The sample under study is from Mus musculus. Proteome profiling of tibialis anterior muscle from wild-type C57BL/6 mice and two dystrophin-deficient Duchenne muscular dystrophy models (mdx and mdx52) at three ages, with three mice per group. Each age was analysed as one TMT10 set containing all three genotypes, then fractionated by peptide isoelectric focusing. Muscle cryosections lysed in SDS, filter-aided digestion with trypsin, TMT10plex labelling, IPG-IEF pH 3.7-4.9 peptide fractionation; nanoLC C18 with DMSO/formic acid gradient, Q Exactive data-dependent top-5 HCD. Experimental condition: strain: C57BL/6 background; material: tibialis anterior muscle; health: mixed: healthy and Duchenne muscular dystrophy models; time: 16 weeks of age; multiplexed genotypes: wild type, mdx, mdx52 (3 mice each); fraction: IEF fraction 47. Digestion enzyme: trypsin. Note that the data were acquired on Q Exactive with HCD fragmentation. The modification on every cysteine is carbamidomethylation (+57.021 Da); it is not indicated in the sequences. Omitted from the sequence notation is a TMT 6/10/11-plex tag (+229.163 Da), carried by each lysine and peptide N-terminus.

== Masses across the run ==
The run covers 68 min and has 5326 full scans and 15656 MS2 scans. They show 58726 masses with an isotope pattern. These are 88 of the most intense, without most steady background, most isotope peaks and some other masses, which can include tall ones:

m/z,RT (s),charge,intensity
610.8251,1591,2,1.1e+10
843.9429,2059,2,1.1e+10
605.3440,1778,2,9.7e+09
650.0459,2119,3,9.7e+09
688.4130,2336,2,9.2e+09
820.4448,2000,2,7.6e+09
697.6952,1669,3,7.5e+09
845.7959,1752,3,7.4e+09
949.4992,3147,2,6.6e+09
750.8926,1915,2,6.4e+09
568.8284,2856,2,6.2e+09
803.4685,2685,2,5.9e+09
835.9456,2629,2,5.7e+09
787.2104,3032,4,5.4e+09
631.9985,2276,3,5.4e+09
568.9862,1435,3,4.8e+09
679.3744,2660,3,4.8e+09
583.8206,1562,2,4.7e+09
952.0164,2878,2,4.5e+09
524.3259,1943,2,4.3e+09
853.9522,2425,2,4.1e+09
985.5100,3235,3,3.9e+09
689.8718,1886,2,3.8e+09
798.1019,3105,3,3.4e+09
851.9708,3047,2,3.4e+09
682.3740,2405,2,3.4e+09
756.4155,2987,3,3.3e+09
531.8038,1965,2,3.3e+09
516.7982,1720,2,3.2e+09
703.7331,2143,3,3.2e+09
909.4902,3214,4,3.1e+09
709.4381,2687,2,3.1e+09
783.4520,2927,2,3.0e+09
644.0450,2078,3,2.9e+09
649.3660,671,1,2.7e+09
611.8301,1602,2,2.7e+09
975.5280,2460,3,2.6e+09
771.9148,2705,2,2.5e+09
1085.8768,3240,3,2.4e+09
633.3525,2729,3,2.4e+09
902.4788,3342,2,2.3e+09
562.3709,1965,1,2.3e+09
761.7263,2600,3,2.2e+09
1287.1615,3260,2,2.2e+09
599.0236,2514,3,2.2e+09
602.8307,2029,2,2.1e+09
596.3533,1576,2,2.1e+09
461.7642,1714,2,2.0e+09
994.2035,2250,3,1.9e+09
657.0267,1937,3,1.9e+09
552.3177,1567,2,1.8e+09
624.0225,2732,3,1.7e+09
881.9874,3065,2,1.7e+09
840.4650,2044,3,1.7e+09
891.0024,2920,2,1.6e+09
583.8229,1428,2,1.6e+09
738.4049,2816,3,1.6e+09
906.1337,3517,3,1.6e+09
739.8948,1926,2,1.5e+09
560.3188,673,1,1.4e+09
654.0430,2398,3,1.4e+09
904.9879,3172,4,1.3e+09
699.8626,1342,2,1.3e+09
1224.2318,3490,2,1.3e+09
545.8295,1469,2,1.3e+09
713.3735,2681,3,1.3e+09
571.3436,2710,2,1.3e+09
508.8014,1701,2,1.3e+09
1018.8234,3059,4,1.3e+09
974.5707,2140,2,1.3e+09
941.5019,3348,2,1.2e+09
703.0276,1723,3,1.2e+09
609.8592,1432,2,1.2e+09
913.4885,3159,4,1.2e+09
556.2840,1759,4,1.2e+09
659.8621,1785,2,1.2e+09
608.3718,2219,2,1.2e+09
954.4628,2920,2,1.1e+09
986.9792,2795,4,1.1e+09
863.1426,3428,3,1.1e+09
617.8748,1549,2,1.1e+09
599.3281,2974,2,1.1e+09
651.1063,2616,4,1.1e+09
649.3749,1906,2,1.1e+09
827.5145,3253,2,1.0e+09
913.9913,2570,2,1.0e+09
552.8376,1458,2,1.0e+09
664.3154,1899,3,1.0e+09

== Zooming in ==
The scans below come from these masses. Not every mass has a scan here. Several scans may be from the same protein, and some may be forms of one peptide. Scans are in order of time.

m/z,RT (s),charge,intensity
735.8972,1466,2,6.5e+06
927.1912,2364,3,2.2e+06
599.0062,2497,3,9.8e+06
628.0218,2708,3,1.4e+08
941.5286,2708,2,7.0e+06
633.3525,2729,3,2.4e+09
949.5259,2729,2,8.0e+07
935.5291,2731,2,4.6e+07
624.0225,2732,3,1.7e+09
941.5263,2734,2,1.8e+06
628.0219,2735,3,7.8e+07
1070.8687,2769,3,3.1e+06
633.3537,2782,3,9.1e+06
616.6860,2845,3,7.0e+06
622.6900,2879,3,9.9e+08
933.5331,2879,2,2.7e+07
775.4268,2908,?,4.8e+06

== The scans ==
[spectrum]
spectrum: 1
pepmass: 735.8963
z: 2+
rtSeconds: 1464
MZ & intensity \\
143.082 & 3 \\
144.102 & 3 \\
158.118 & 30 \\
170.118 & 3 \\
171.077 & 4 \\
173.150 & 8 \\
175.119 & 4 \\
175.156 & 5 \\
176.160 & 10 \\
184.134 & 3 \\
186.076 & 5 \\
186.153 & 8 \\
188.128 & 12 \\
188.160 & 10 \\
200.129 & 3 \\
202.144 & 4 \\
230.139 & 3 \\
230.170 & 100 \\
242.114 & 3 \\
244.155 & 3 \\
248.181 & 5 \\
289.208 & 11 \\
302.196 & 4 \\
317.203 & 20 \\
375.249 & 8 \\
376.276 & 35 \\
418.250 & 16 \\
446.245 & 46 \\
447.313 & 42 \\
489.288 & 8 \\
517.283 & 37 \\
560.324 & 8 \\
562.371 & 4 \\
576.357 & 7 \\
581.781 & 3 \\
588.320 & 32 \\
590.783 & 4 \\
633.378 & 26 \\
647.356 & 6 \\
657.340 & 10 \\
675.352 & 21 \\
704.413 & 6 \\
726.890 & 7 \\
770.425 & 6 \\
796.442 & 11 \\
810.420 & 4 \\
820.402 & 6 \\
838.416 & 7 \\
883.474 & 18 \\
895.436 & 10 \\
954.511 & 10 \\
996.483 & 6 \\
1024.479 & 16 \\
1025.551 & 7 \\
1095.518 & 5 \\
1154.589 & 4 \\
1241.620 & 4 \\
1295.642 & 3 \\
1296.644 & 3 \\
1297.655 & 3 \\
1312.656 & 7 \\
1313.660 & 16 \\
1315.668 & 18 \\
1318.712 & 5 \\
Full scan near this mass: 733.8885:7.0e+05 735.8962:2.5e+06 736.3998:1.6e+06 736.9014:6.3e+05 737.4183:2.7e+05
Best candidate: SQ[Deamidated]AASYGEAK
Chance of being right: 0.99
Source protein: Myomesin 2 (Myom2, Q14BI5)
Identified fragments: 230.170 whole tag, 446.245 b2, 447.313 y2, 517.283 b3, 376.276 y1, 588.320 b4, 633.378 y4, 675.352 b5, 317.203 b1, 883.474 y6, 1024.479 b8, 418.250 a2, 796.442 y5, 289.208 a1, 954.511 y7, 895.436 b7, 657.340 b5-H2O, 560.324 a4, 489.288 a3, 576.357 y3, 838.416 b6, 726.890 prec-H2O(2+), 1025.551 y8, 647.356 a5, 820.402 b6-H2O, 996.483 a8, 1095.518 b9, 810.420 a6, 1154.589 y9, 143.082 AA internal

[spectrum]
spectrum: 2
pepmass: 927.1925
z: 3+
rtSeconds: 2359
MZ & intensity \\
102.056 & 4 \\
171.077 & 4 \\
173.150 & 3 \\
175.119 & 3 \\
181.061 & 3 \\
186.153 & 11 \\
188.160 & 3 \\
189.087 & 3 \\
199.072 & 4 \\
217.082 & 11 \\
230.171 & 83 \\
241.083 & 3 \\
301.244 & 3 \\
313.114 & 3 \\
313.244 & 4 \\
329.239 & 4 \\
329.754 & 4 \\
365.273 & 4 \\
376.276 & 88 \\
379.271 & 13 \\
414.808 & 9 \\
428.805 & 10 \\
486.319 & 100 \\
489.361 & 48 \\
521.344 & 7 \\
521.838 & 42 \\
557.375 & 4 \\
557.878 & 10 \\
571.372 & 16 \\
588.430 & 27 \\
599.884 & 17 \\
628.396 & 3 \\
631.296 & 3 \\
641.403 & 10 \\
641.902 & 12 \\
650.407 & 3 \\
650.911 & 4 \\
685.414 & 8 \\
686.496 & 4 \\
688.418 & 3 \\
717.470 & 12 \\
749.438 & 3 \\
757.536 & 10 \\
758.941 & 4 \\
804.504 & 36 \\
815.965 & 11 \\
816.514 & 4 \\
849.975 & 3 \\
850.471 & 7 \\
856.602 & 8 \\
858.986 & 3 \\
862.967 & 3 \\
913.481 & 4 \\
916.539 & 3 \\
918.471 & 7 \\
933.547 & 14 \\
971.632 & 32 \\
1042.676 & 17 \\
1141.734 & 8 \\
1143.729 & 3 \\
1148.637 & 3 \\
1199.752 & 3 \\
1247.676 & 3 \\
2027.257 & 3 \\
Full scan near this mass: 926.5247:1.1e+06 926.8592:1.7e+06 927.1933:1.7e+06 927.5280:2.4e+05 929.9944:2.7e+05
Best candidate: VKAVN[Deamidated]AVGTSENSQESEVIK as its M+2 isotope
Chance of being right: 0.90
Source protein: Myomesin 2 (Myom2, Q14BI5)
Identified fragments: 486.319 b5(2+), 376.276 y1, 230.171 whole tag, 489.361 y2, 521.838 b6(2+), 804.504 y5, 971.632 b5, 588.430 y3, 599.884 b8(2+), 1042.676 b6, 571.372 b7(2+), 933.547 y6, 379.271 b3(2+), 641.902 b9-H2O(2+) iso1, 717.470 y4, 217.082 SE internal, 428.805 b4(2+), 757.536 b3, 641.403 b9-H2O(2+), 1141.734 b7, 685.414 b10-NH3(2+), 856.602 b4, 850.471 b13-NH3(2+), 650.911 b9(2+) iso1, 199.072 SE-H2O internal, 686.496 b2, 171.077 TS-H2O internal, 102.056 immonium E, 329.239 b1, 858.986 b13(2+), 849.975 b13-H2O(2+), 650.407 b9(2+), 301.244 a1, 189.087 TS internal, 1148.637 y8, 749.438 b11-H2O(2+)

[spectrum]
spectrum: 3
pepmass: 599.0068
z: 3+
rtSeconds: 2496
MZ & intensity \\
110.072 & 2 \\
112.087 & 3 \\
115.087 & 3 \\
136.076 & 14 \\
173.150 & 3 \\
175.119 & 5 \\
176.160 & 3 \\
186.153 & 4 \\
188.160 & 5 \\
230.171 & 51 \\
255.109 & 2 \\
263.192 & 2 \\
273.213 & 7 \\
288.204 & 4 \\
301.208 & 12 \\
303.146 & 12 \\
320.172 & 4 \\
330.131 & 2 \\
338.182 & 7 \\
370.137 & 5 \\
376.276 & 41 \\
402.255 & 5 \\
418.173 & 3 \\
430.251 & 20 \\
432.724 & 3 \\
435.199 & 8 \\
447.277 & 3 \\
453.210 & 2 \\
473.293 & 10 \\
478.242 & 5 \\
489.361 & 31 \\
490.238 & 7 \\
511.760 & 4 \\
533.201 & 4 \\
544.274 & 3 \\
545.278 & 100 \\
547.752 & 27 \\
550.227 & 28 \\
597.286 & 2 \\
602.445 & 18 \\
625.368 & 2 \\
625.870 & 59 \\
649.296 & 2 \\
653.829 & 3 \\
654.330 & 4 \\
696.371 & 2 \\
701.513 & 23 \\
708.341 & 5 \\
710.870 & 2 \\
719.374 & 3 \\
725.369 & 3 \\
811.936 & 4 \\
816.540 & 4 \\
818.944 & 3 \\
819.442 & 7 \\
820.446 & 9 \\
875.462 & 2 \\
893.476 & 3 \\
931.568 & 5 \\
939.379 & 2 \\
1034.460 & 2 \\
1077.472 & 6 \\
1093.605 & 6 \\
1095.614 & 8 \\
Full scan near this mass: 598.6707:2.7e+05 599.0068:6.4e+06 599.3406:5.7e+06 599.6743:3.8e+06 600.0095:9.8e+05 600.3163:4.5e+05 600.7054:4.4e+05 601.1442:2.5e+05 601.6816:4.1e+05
Best candidate: EWYRDDVLLK
Chance of being right: 0.90
Source protein: Myomesin 2 (Myom2, Q14BI5)
Identified fragments: 625.870 y8(2+), 230.171 whole tag, 376.276 y1, 489.361 y2, 550.227 YRDD internal, 701.513 y4, 602.445 y3, 136.076 immonium Y, 435.199 YRD internal, 931.568 y6, 816.540 y5, 112.087 immonium R-NH3, 330.131 DDV internal

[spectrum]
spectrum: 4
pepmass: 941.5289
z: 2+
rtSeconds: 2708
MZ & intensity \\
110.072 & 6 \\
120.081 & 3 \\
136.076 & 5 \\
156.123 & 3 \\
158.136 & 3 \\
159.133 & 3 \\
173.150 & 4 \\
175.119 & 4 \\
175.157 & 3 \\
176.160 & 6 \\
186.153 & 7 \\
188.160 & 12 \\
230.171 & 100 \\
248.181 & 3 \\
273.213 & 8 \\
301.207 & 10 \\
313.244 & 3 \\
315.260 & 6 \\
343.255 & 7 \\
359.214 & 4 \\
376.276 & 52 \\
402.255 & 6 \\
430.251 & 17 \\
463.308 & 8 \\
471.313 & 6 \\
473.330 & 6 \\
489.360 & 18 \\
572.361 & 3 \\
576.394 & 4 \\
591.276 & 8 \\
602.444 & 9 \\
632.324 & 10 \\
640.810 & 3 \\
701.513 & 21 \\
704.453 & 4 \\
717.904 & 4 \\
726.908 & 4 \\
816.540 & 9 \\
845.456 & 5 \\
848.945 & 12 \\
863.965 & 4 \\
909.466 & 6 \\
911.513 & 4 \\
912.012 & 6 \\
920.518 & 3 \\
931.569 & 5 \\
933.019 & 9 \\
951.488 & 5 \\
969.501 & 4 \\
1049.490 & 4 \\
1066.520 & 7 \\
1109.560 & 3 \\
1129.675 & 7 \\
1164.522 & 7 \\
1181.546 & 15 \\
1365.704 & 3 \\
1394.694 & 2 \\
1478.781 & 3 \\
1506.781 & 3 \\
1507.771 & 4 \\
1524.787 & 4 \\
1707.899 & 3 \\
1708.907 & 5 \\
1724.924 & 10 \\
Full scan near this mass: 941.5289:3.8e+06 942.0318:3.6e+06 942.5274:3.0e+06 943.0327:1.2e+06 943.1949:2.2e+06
Relative to scan 3, this peptide measures about 87.04 Da heavier. The peaks in common include that scan's y1, y2, y3, y4, y5 and y6.
Best candidate: AEW[Oxidation]YRDDVLLK
Chance of being right: 0.90
Source protein: Myomesin 2 (Myom2, Q14BI5)
Identified fragments: 230.171 whole tag, 376.276 y1, 701.513 y4, 489.360 y2, 430.251 b2, 1181.546 b7, 301.207 b1, 632.324 b3, 602.444 y3, 816.540 y5, 933.019 prec-NH3(2+), 591.276 b7(2+), 273.213 a1, 1066.520 b6, 1164.522 b7-NH3, 402.255 a2, 931.569 y6, 951.488 b5, 136.076 immonium Y, 1507.771 b10 iso1, 726.908 y9(2+), 717.904 y9-H2O(2+), 1049.490 b6-NH3, 1478.781 a10, 640.810 b8(2+), 1506.781 b10

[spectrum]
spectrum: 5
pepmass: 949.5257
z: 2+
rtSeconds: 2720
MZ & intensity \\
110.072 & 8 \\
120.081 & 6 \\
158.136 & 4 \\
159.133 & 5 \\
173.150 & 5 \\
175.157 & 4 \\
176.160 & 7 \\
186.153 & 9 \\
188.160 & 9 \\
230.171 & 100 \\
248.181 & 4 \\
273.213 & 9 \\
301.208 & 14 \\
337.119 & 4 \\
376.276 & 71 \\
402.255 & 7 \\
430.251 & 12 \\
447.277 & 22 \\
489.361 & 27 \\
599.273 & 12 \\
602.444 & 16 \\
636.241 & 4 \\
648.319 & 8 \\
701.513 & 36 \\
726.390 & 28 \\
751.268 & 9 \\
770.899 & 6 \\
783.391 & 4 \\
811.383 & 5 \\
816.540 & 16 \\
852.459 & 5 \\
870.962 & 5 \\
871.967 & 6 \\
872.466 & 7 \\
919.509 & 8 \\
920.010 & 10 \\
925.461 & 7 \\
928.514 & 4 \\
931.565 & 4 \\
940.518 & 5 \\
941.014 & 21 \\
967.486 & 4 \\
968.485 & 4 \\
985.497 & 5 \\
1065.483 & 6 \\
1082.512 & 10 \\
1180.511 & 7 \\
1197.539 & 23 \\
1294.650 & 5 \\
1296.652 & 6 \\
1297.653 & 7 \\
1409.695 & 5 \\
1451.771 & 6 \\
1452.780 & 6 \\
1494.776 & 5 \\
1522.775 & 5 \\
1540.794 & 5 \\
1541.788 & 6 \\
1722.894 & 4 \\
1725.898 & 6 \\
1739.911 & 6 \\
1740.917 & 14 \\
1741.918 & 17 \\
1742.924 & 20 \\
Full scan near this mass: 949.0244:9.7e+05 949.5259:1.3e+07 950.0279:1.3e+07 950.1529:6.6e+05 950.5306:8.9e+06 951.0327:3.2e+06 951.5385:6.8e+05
Relative to scan 4, the neutral mass is about 15.99 Da heavier. Shared peaks include scan 4's b1, b2, y1, y2, y3, y4, y5 and y6. Moved by the same mass, divided by the ion's charge: scan 4's b3 to 648.319, b5 to 967.486, b6 to 1082.512, b7 to 1197.539, b7(2+) to 599.273.
Best candidate: AEW[Dioxidation]YRDDVLLK
Chance of being right: 0.90
Source protein: Myomesin 2 (Myom2, Q14BI5)
Identified fragments: 230.171 whole tag, 376.276 y1, 701.513 y4, 726.390 y9-NH3(2+), 489.361 y2, 1197.539 b7, 941.014 prec-NH3(2+), 602.444 y3, 816.540 y5, 301.208 b1, 430.251 b2, 599.273 b7(2+), 1082.512 b6, 273.213 a1, 648.319 b3, 402.255 a2, 1180.511 b7-NH3, 1452.780 y9-NH3 iso1, 1451.771 y9-NH3, 1065.483 b6-NH3, 940.518 prec-H2O(2+), 1409.695 b9, 811.383 b4, 1494.776 a10, 1522.775 b10, 783.391 a4, 931.565 y6, 968.485 b5 iso1, 967.486 b5

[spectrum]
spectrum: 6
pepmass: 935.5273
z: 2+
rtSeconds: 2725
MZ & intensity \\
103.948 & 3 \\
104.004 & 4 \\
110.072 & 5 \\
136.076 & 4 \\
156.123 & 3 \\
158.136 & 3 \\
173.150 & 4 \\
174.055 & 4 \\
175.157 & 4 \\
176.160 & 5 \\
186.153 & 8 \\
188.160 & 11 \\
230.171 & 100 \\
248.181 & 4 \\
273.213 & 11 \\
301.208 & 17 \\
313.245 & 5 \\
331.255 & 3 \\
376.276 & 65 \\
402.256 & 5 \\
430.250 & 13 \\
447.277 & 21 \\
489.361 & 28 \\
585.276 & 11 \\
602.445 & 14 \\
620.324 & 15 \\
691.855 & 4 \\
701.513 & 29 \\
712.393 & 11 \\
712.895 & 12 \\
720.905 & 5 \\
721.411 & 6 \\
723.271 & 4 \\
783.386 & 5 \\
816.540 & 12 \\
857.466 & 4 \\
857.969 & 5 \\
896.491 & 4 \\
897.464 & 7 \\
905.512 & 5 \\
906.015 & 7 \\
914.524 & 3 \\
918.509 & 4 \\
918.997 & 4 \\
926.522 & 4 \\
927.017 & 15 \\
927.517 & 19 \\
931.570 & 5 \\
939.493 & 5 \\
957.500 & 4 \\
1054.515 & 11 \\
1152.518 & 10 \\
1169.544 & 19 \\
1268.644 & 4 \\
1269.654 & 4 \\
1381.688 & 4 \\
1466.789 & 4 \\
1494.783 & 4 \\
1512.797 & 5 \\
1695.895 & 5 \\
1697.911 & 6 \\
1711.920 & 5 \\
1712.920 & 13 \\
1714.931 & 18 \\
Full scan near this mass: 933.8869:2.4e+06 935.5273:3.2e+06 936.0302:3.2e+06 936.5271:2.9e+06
Against scan 4, the neutral mass is about 12.00 Da lighter. Recurring here: scan 4's b1, b2, y1, y2, y3, y4, y5 and y6. Shifted by that mass, divided by the ion's charge: that scan's b3 to 620.324, b5 to 939.493, b6 to 1054.515, b7 to 1169.544, b7(2+) to 585.276.
Best candidate: AEW[Trp->Kynurenin]YRDDVLLK
Chance of being right: 0.90
Source protein: Myomesin 2 (Myom2, Q14BI5)
Identified fragments: 230.171 whole tag, 376.276 y1, 701.513 y4, 489.361 y2, 1169.544 b7, 927.517 prec-NH3(2+) iso1, 301.208 b1, 620.324 b3, 927.017 prec-NH3(2+), 602.445 y3, 430.250 b2, 712.895 y9-NH3(2+) iso1, 816.540 y5, 273.213 a1, 585.276 b7(2+), 712.393 y9-NH3(2+), 1054.515 b6, 1152.518 b7-NH3, 721.411 y9(2+) iso1, 402.256 a2, 720.905 y9(2+), 931.570 y6, 939.493 b5, 783.386 b4, 1494.783 b10, 1466.789 a10, 136.076 immonium Y, 1381.688 b9, 926.522 prec-H2O(2+)

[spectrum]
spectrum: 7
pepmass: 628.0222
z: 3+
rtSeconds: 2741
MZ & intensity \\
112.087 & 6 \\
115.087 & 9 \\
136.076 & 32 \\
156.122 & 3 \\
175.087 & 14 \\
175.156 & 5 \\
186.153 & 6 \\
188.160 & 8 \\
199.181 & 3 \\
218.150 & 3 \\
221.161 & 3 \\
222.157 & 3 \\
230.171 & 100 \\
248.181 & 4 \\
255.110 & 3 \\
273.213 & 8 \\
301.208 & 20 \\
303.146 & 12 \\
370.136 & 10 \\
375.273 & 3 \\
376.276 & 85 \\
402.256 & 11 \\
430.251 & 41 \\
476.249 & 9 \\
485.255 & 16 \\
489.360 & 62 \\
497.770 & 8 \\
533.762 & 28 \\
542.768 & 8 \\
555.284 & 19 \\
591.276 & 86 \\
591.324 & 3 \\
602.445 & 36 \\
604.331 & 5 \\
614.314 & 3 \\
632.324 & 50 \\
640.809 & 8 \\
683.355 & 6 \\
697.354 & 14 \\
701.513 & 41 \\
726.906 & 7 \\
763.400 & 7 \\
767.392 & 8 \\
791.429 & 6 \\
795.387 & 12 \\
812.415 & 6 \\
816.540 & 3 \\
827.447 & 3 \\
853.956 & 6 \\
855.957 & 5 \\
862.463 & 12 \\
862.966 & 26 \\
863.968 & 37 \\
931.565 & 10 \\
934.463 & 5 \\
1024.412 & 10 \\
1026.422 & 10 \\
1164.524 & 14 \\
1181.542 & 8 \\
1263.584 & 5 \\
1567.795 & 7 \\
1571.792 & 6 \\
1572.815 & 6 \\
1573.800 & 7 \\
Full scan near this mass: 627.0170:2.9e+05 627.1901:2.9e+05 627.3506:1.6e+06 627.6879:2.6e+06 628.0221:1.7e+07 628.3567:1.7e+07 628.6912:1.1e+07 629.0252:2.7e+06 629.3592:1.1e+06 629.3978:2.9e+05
Same neutral mass as scan 4, at another charge. The peaks in common include scan 4's b8(2+), y1, y2, y3, y4, y5, y6 and y9(2+).
Best candidate: AEW[Oxidation]YRDDVLLK
Chance of being right: 0.90
Source protein: Myomesin 2 (Myom2, Q14BI5)
Identified fragments: 230.171 whole tag, 591.276 b7(2+), 376.276 y1, 489.360 y2, 632.324 b3, 430.251 b2, 701.513 y4, 602.445 y3, 136.076 immonium Y, 533.762 b6(2+), 301.208 b1, 1164.524 b7-NH3, 697.354 b9(2+), 795.387 b4, 402.256 a2, 931.565 y6, 476.249 b5(2+), 640.809 b8(2+), 273.213 a1, 767.392 a4, 1181.542 b7, 726.906 y9(2+), 791.429 y10(2+), 112.087 immonium R-NH3, 604.331 a3, 1263.584 b8-NH3, 934.463 b5-NH3, 816.540 y5, 614.314 b3-H2O

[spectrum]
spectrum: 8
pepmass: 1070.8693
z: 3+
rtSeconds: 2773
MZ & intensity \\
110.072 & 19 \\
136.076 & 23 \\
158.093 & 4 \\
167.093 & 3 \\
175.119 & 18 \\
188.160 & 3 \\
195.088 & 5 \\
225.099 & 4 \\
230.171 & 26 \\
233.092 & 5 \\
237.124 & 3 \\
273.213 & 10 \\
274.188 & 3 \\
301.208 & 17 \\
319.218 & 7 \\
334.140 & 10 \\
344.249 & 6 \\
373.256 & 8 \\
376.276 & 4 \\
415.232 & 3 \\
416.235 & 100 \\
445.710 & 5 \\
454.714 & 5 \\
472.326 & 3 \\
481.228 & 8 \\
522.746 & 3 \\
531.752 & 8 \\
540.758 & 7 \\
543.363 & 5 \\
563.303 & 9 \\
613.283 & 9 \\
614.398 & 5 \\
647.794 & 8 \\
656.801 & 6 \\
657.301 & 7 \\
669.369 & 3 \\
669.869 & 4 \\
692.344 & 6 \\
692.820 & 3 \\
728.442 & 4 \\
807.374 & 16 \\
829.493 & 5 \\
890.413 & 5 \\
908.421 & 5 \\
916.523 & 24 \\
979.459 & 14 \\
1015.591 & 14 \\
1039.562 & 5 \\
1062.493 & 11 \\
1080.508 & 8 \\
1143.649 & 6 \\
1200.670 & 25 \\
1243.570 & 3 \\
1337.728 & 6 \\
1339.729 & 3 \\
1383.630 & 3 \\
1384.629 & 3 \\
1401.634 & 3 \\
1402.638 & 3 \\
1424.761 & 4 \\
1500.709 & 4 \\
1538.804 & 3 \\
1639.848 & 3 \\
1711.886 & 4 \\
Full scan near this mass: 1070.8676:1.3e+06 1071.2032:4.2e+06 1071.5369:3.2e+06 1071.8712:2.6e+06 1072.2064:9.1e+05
Best candidate: AN[Deamidated]FEDTATYSAVATNSHGQVSTNAAVVVR
Chance of being right: 0.99
Source protein: Myomesin 2 (Myom2, Q14BI5)
Identified fragments: 416.235 b2, 230.171 whole tag, 1200.670 y12, 916.523 y9, 136.076 immonium Y, 110.072 immonium H, 175.119 y1, 301.208 b1, 807.374 b5, 979.459 b7, 1015.591 y10, 1062.493 b8-H2O, 273.213 a1, 563.303 b3, 1080.508 b8, 373.256 y3, 1337.728 y13, 1143.649 y11, 692.344 b4, 908.421 b6, 890.413 b6-H2O, 195.088 HG internal, 614.398 y6, 543.363 y5, 829.493 y8, 225.099 SH internal, 728.442 y7, 1500.709 b12, 669.869 y13(2+) iso1, 1424.761 y14, 158.093 y1-NH3, 274.188 y2, 1639.848 y16, 669.369 y13(2+), 1402.638 b11 iso1, 1538.804 y15, 1243.570 b9, 472.326 y4, 1401.634 b11, 1384.629 b11-H2O iso1, 1383.630 b11-H2O, 167.093 HG-CO internal

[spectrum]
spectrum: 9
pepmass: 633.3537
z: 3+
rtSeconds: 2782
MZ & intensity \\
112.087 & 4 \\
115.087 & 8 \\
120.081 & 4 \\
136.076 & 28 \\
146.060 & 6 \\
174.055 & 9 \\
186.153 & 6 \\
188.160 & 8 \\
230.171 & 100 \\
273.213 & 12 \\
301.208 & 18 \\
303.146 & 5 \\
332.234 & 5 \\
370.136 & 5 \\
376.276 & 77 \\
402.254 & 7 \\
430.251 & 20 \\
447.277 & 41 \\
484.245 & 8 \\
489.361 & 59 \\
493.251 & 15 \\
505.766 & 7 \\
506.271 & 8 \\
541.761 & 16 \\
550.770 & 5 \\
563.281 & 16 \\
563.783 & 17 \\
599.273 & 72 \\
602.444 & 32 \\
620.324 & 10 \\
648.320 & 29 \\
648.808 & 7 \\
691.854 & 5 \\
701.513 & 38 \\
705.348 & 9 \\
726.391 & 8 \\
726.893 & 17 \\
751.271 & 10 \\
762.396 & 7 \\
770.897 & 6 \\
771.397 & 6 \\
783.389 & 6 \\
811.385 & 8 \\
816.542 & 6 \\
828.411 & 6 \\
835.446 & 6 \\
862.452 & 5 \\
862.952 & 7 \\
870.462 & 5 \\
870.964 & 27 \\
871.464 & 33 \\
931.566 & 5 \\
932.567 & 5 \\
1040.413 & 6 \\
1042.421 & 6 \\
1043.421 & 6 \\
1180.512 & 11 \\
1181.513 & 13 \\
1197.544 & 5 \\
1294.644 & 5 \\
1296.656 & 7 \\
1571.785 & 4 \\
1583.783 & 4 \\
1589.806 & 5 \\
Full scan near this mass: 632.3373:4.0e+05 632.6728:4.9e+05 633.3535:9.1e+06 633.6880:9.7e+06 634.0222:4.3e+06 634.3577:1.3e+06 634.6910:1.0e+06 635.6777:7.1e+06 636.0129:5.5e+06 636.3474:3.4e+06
Same neutral mass as scan 5, at another charge. Recurring here: scan 5's b7, b7(2+), y1, y2, y3, y4, y5 and y6.
Best candidate: AEW[Dioxidation]YRDDVLLK
Chance of being right: 0.90
Source protein: Myomesin 2 (Myom2, Q14BI5)
Identified fragments: 230.171 whole tag, 376.276 y1, 599.273 b7(2+), 489.361 y2, 701.513 y4, 602.444 y3, 648.320 b3, 136.076 immonium Y, 430.251 b2, 301.208 b1, 541.761 b6(2+), 1181.513 b7-NH3 iso1, 273.213 a1, 1180.512 b7-NH3, 620.324 a3, 705.348 b9(2+), 484.245 b5(2+), 811.385 b4, 726.391 y9-NH3(2+), 402.254 a2, 648.808 b8(2+), 816.542 y5, 783.389 a4, 1197.544 b7, 932.567 y6 iso1, 931.566 y6, 112.087 immonium R-NH3

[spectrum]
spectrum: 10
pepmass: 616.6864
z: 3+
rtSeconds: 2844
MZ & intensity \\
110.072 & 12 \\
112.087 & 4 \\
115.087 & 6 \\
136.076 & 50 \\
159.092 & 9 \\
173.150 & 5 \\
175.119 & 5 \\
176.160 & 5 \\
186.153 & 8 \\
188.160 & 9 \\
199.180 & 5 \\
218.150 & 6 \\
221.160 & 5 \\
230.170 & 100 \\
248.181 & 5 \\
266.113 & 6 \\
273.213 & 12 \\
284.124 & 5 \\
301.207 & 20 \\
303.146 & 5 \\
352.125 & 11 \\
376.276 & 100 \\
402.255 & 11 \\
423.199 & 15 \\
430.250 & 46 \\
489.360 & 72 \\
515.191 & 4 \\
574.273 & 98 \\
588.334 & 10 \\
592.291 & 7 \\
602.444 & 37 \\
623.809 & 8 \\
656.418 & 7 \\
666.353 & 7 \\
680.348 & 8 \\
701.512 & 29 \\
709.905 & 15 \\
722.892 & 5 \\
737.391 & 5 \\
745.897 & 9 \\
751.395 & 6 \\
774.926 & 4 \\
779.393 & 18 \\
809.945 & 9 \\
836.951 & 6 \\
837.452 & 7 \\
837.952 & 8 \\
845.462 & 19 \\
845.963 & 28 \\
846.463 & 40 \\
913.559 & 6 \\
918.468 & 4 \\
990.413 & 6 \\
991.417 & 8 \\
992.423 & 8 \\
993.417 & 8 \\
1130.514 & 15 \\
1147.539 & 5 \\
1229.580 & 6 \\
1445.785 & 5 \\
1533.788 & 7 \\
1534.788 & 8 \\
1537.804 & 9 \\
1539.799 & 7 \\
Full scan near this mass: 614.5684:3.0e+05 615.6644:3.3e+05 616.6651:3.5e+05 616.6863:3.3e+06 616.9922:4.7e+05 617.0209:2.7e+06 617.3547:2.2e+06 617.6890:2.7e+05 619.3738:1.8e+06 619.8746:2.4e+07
Best candidate: AEWYRD[Dehydrated]DVLLK
Chance of being right: 0.45
Close rivals: AEWYRDD[Dehydrated]VLLK - 0.45
Positional isomers that this scan does not fully resolve.
Source protein: Myomesin 2 (Myom2, Q14BI5)
Identified fragments (first sequence): 376.276 y1, 230.170 whole tag, 574.273 b7(2+), 489.360 y2, 136.076 immonium Y, 430.250 b2, 602.444 y3, 701.512 y4, 301.207 b1, 779.393 b4, 1130.514 b7-NH3, 709.905 y9(2+), 273.213 a1, 402.255 a2, 588.334 a3, 159.092 immonium W, 680.348 b9(2+), 623.809 b8(2+), 1229.580 b8-NH3, 913.559 y6, 751.395 a4, 1147.539 b7, 112.087 immonium R-NH3, 918.468 b5-NH3

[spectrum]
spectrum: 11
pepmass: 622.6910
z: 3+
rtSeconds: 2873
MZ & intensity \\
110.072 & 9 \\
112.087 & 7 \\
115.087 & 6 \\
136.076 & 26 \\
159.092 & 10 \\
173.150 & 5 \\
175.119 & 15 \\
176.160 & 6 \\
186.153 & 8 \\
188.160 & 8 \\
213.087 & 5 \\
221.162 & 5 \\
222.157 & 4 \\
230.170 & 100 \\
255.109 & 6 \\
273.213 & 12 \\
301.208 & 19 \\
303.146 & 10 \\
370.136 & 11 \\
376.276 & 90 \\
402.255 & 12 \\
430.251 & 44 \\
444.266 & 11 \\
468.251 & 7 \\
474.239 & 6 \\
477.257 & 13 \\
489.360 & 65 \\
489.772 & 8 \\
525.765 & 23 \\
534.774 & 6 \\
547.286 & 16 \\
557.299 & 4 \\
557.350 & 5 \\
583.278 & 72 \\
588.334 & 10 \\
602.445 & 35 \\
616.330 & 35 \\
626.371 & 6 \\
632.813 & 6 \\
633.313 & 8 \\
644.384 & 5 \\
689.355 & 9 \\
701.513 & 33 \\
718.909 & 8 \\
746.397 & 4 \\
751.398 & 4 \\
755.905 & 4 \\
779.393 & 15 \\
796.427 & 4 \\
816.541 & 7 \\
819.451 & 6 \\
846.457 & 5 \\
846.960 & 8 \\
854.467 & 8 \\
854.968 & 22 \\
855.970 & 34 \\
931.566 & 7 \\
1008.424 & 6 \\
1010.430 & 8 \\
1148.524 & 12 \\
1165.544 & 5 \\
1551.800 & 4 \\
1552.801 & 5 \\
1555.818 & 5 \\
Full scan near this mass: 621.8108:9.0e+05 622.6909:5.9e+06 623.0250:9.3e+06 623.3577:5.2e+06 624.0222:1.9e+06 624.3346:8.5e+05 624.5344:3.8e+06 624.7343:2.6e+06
Relative to scan 6, the neutral mass is about 3.99 Da lighter. Shared peaks include that scan's b1, b2, y1, y2, y3, y4, y5 and y6. Moved by the same mass, divided by the ion's charge: that scan's b3 to 616.330, b4 to 779.393, b7 to 1165.544, b7(2+) to 583.278, y9(2+) to 718.909.
Best candidate: AEWYRDDVLLK
Chance of being right: 0.99
Source protein: Myomesin 2 (Myom2, Q14BI5)
Identified fragments: 230.170 whole tag, 376.276 y1, 583.278 b7(2+), 489.360 y2, 430.251 b2, 602.445 y3, 616.330 b3, 701.513 y4, 136.076 immonium Y, 525.765 b6(2+), 301.208 b1, 779.393 b4, 402.255 a2, 273.213 a1, 1148.524 b7-NH3, 588.334 a3, 159.092 immonium W, 689.355 b9(2+), 633.313 b8(2+) iso1, 718.909 y9(2+), 931.566 y6, 816.541 y5, 468.251 b5(2+), 112.087 immonium R-NH3, 632.813 b8(2+), 1165.544 b7, 751.398 a4

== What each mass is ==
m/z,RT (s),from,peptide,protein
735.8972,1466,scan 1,SQ[Deamidated]AASYGEAK,Myom2
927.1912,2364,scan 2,VKAVN[Deamidated]AVGTSENSQESEVIK as its M+2 isotope,Myom2
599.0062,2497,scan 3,EWYRDDVLLK,Myom2
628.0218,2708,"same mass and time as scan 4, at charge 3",AEW[Oxidation]YRDDVLLK,Myom2
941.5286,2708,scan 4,AEW[Oxidation]YRDDVLLK,Myom2
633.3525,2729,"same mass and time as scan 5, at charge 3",AEW[Dioxidation]YRDDVLLK,Myom2
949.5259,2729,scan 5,AEW[Dioxidation]YRDDVLLK,Myom2
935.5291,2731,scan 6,AEW[Trp->Kynurenin]YRDDVLLK,Myom2
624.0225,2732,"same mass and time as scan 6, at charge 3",AEW[Trp->Kynurenin]YRDDVLLK,Myom2
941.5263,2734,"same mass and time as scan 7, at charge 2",AEW[Oxidation]YRDDVLLK,Myom2
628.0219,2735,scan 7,AEW[Oxidation]YRDDVLLK,Myom2
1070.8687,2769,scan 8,AN[Deamidated]FEDTATYSAVATNSHGQVSTNAAVVVR,Myom2
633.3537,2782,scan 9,AEW[Dioxidation]YRDDVLLK,Myom2
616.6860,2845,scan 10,AEWYRD[Dehydrated]DVLLK (site uncertain),Myom2
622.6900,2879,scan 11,AEWYRDDVLLK,Myom2
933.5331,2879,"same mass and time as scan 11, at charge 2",AEWYRDDVLLK,Myom2
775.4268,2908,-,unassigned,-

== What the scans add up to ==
- Scans 1, 2, 3, 4, 5, 6, 7, 8, 9, 10 and 11: 5 peptides of Myomesin 2 (Myom2, Q14BI5). These scans cover residues 91-100, 219-247, 314-324 and 684-703 of its 1463 residues.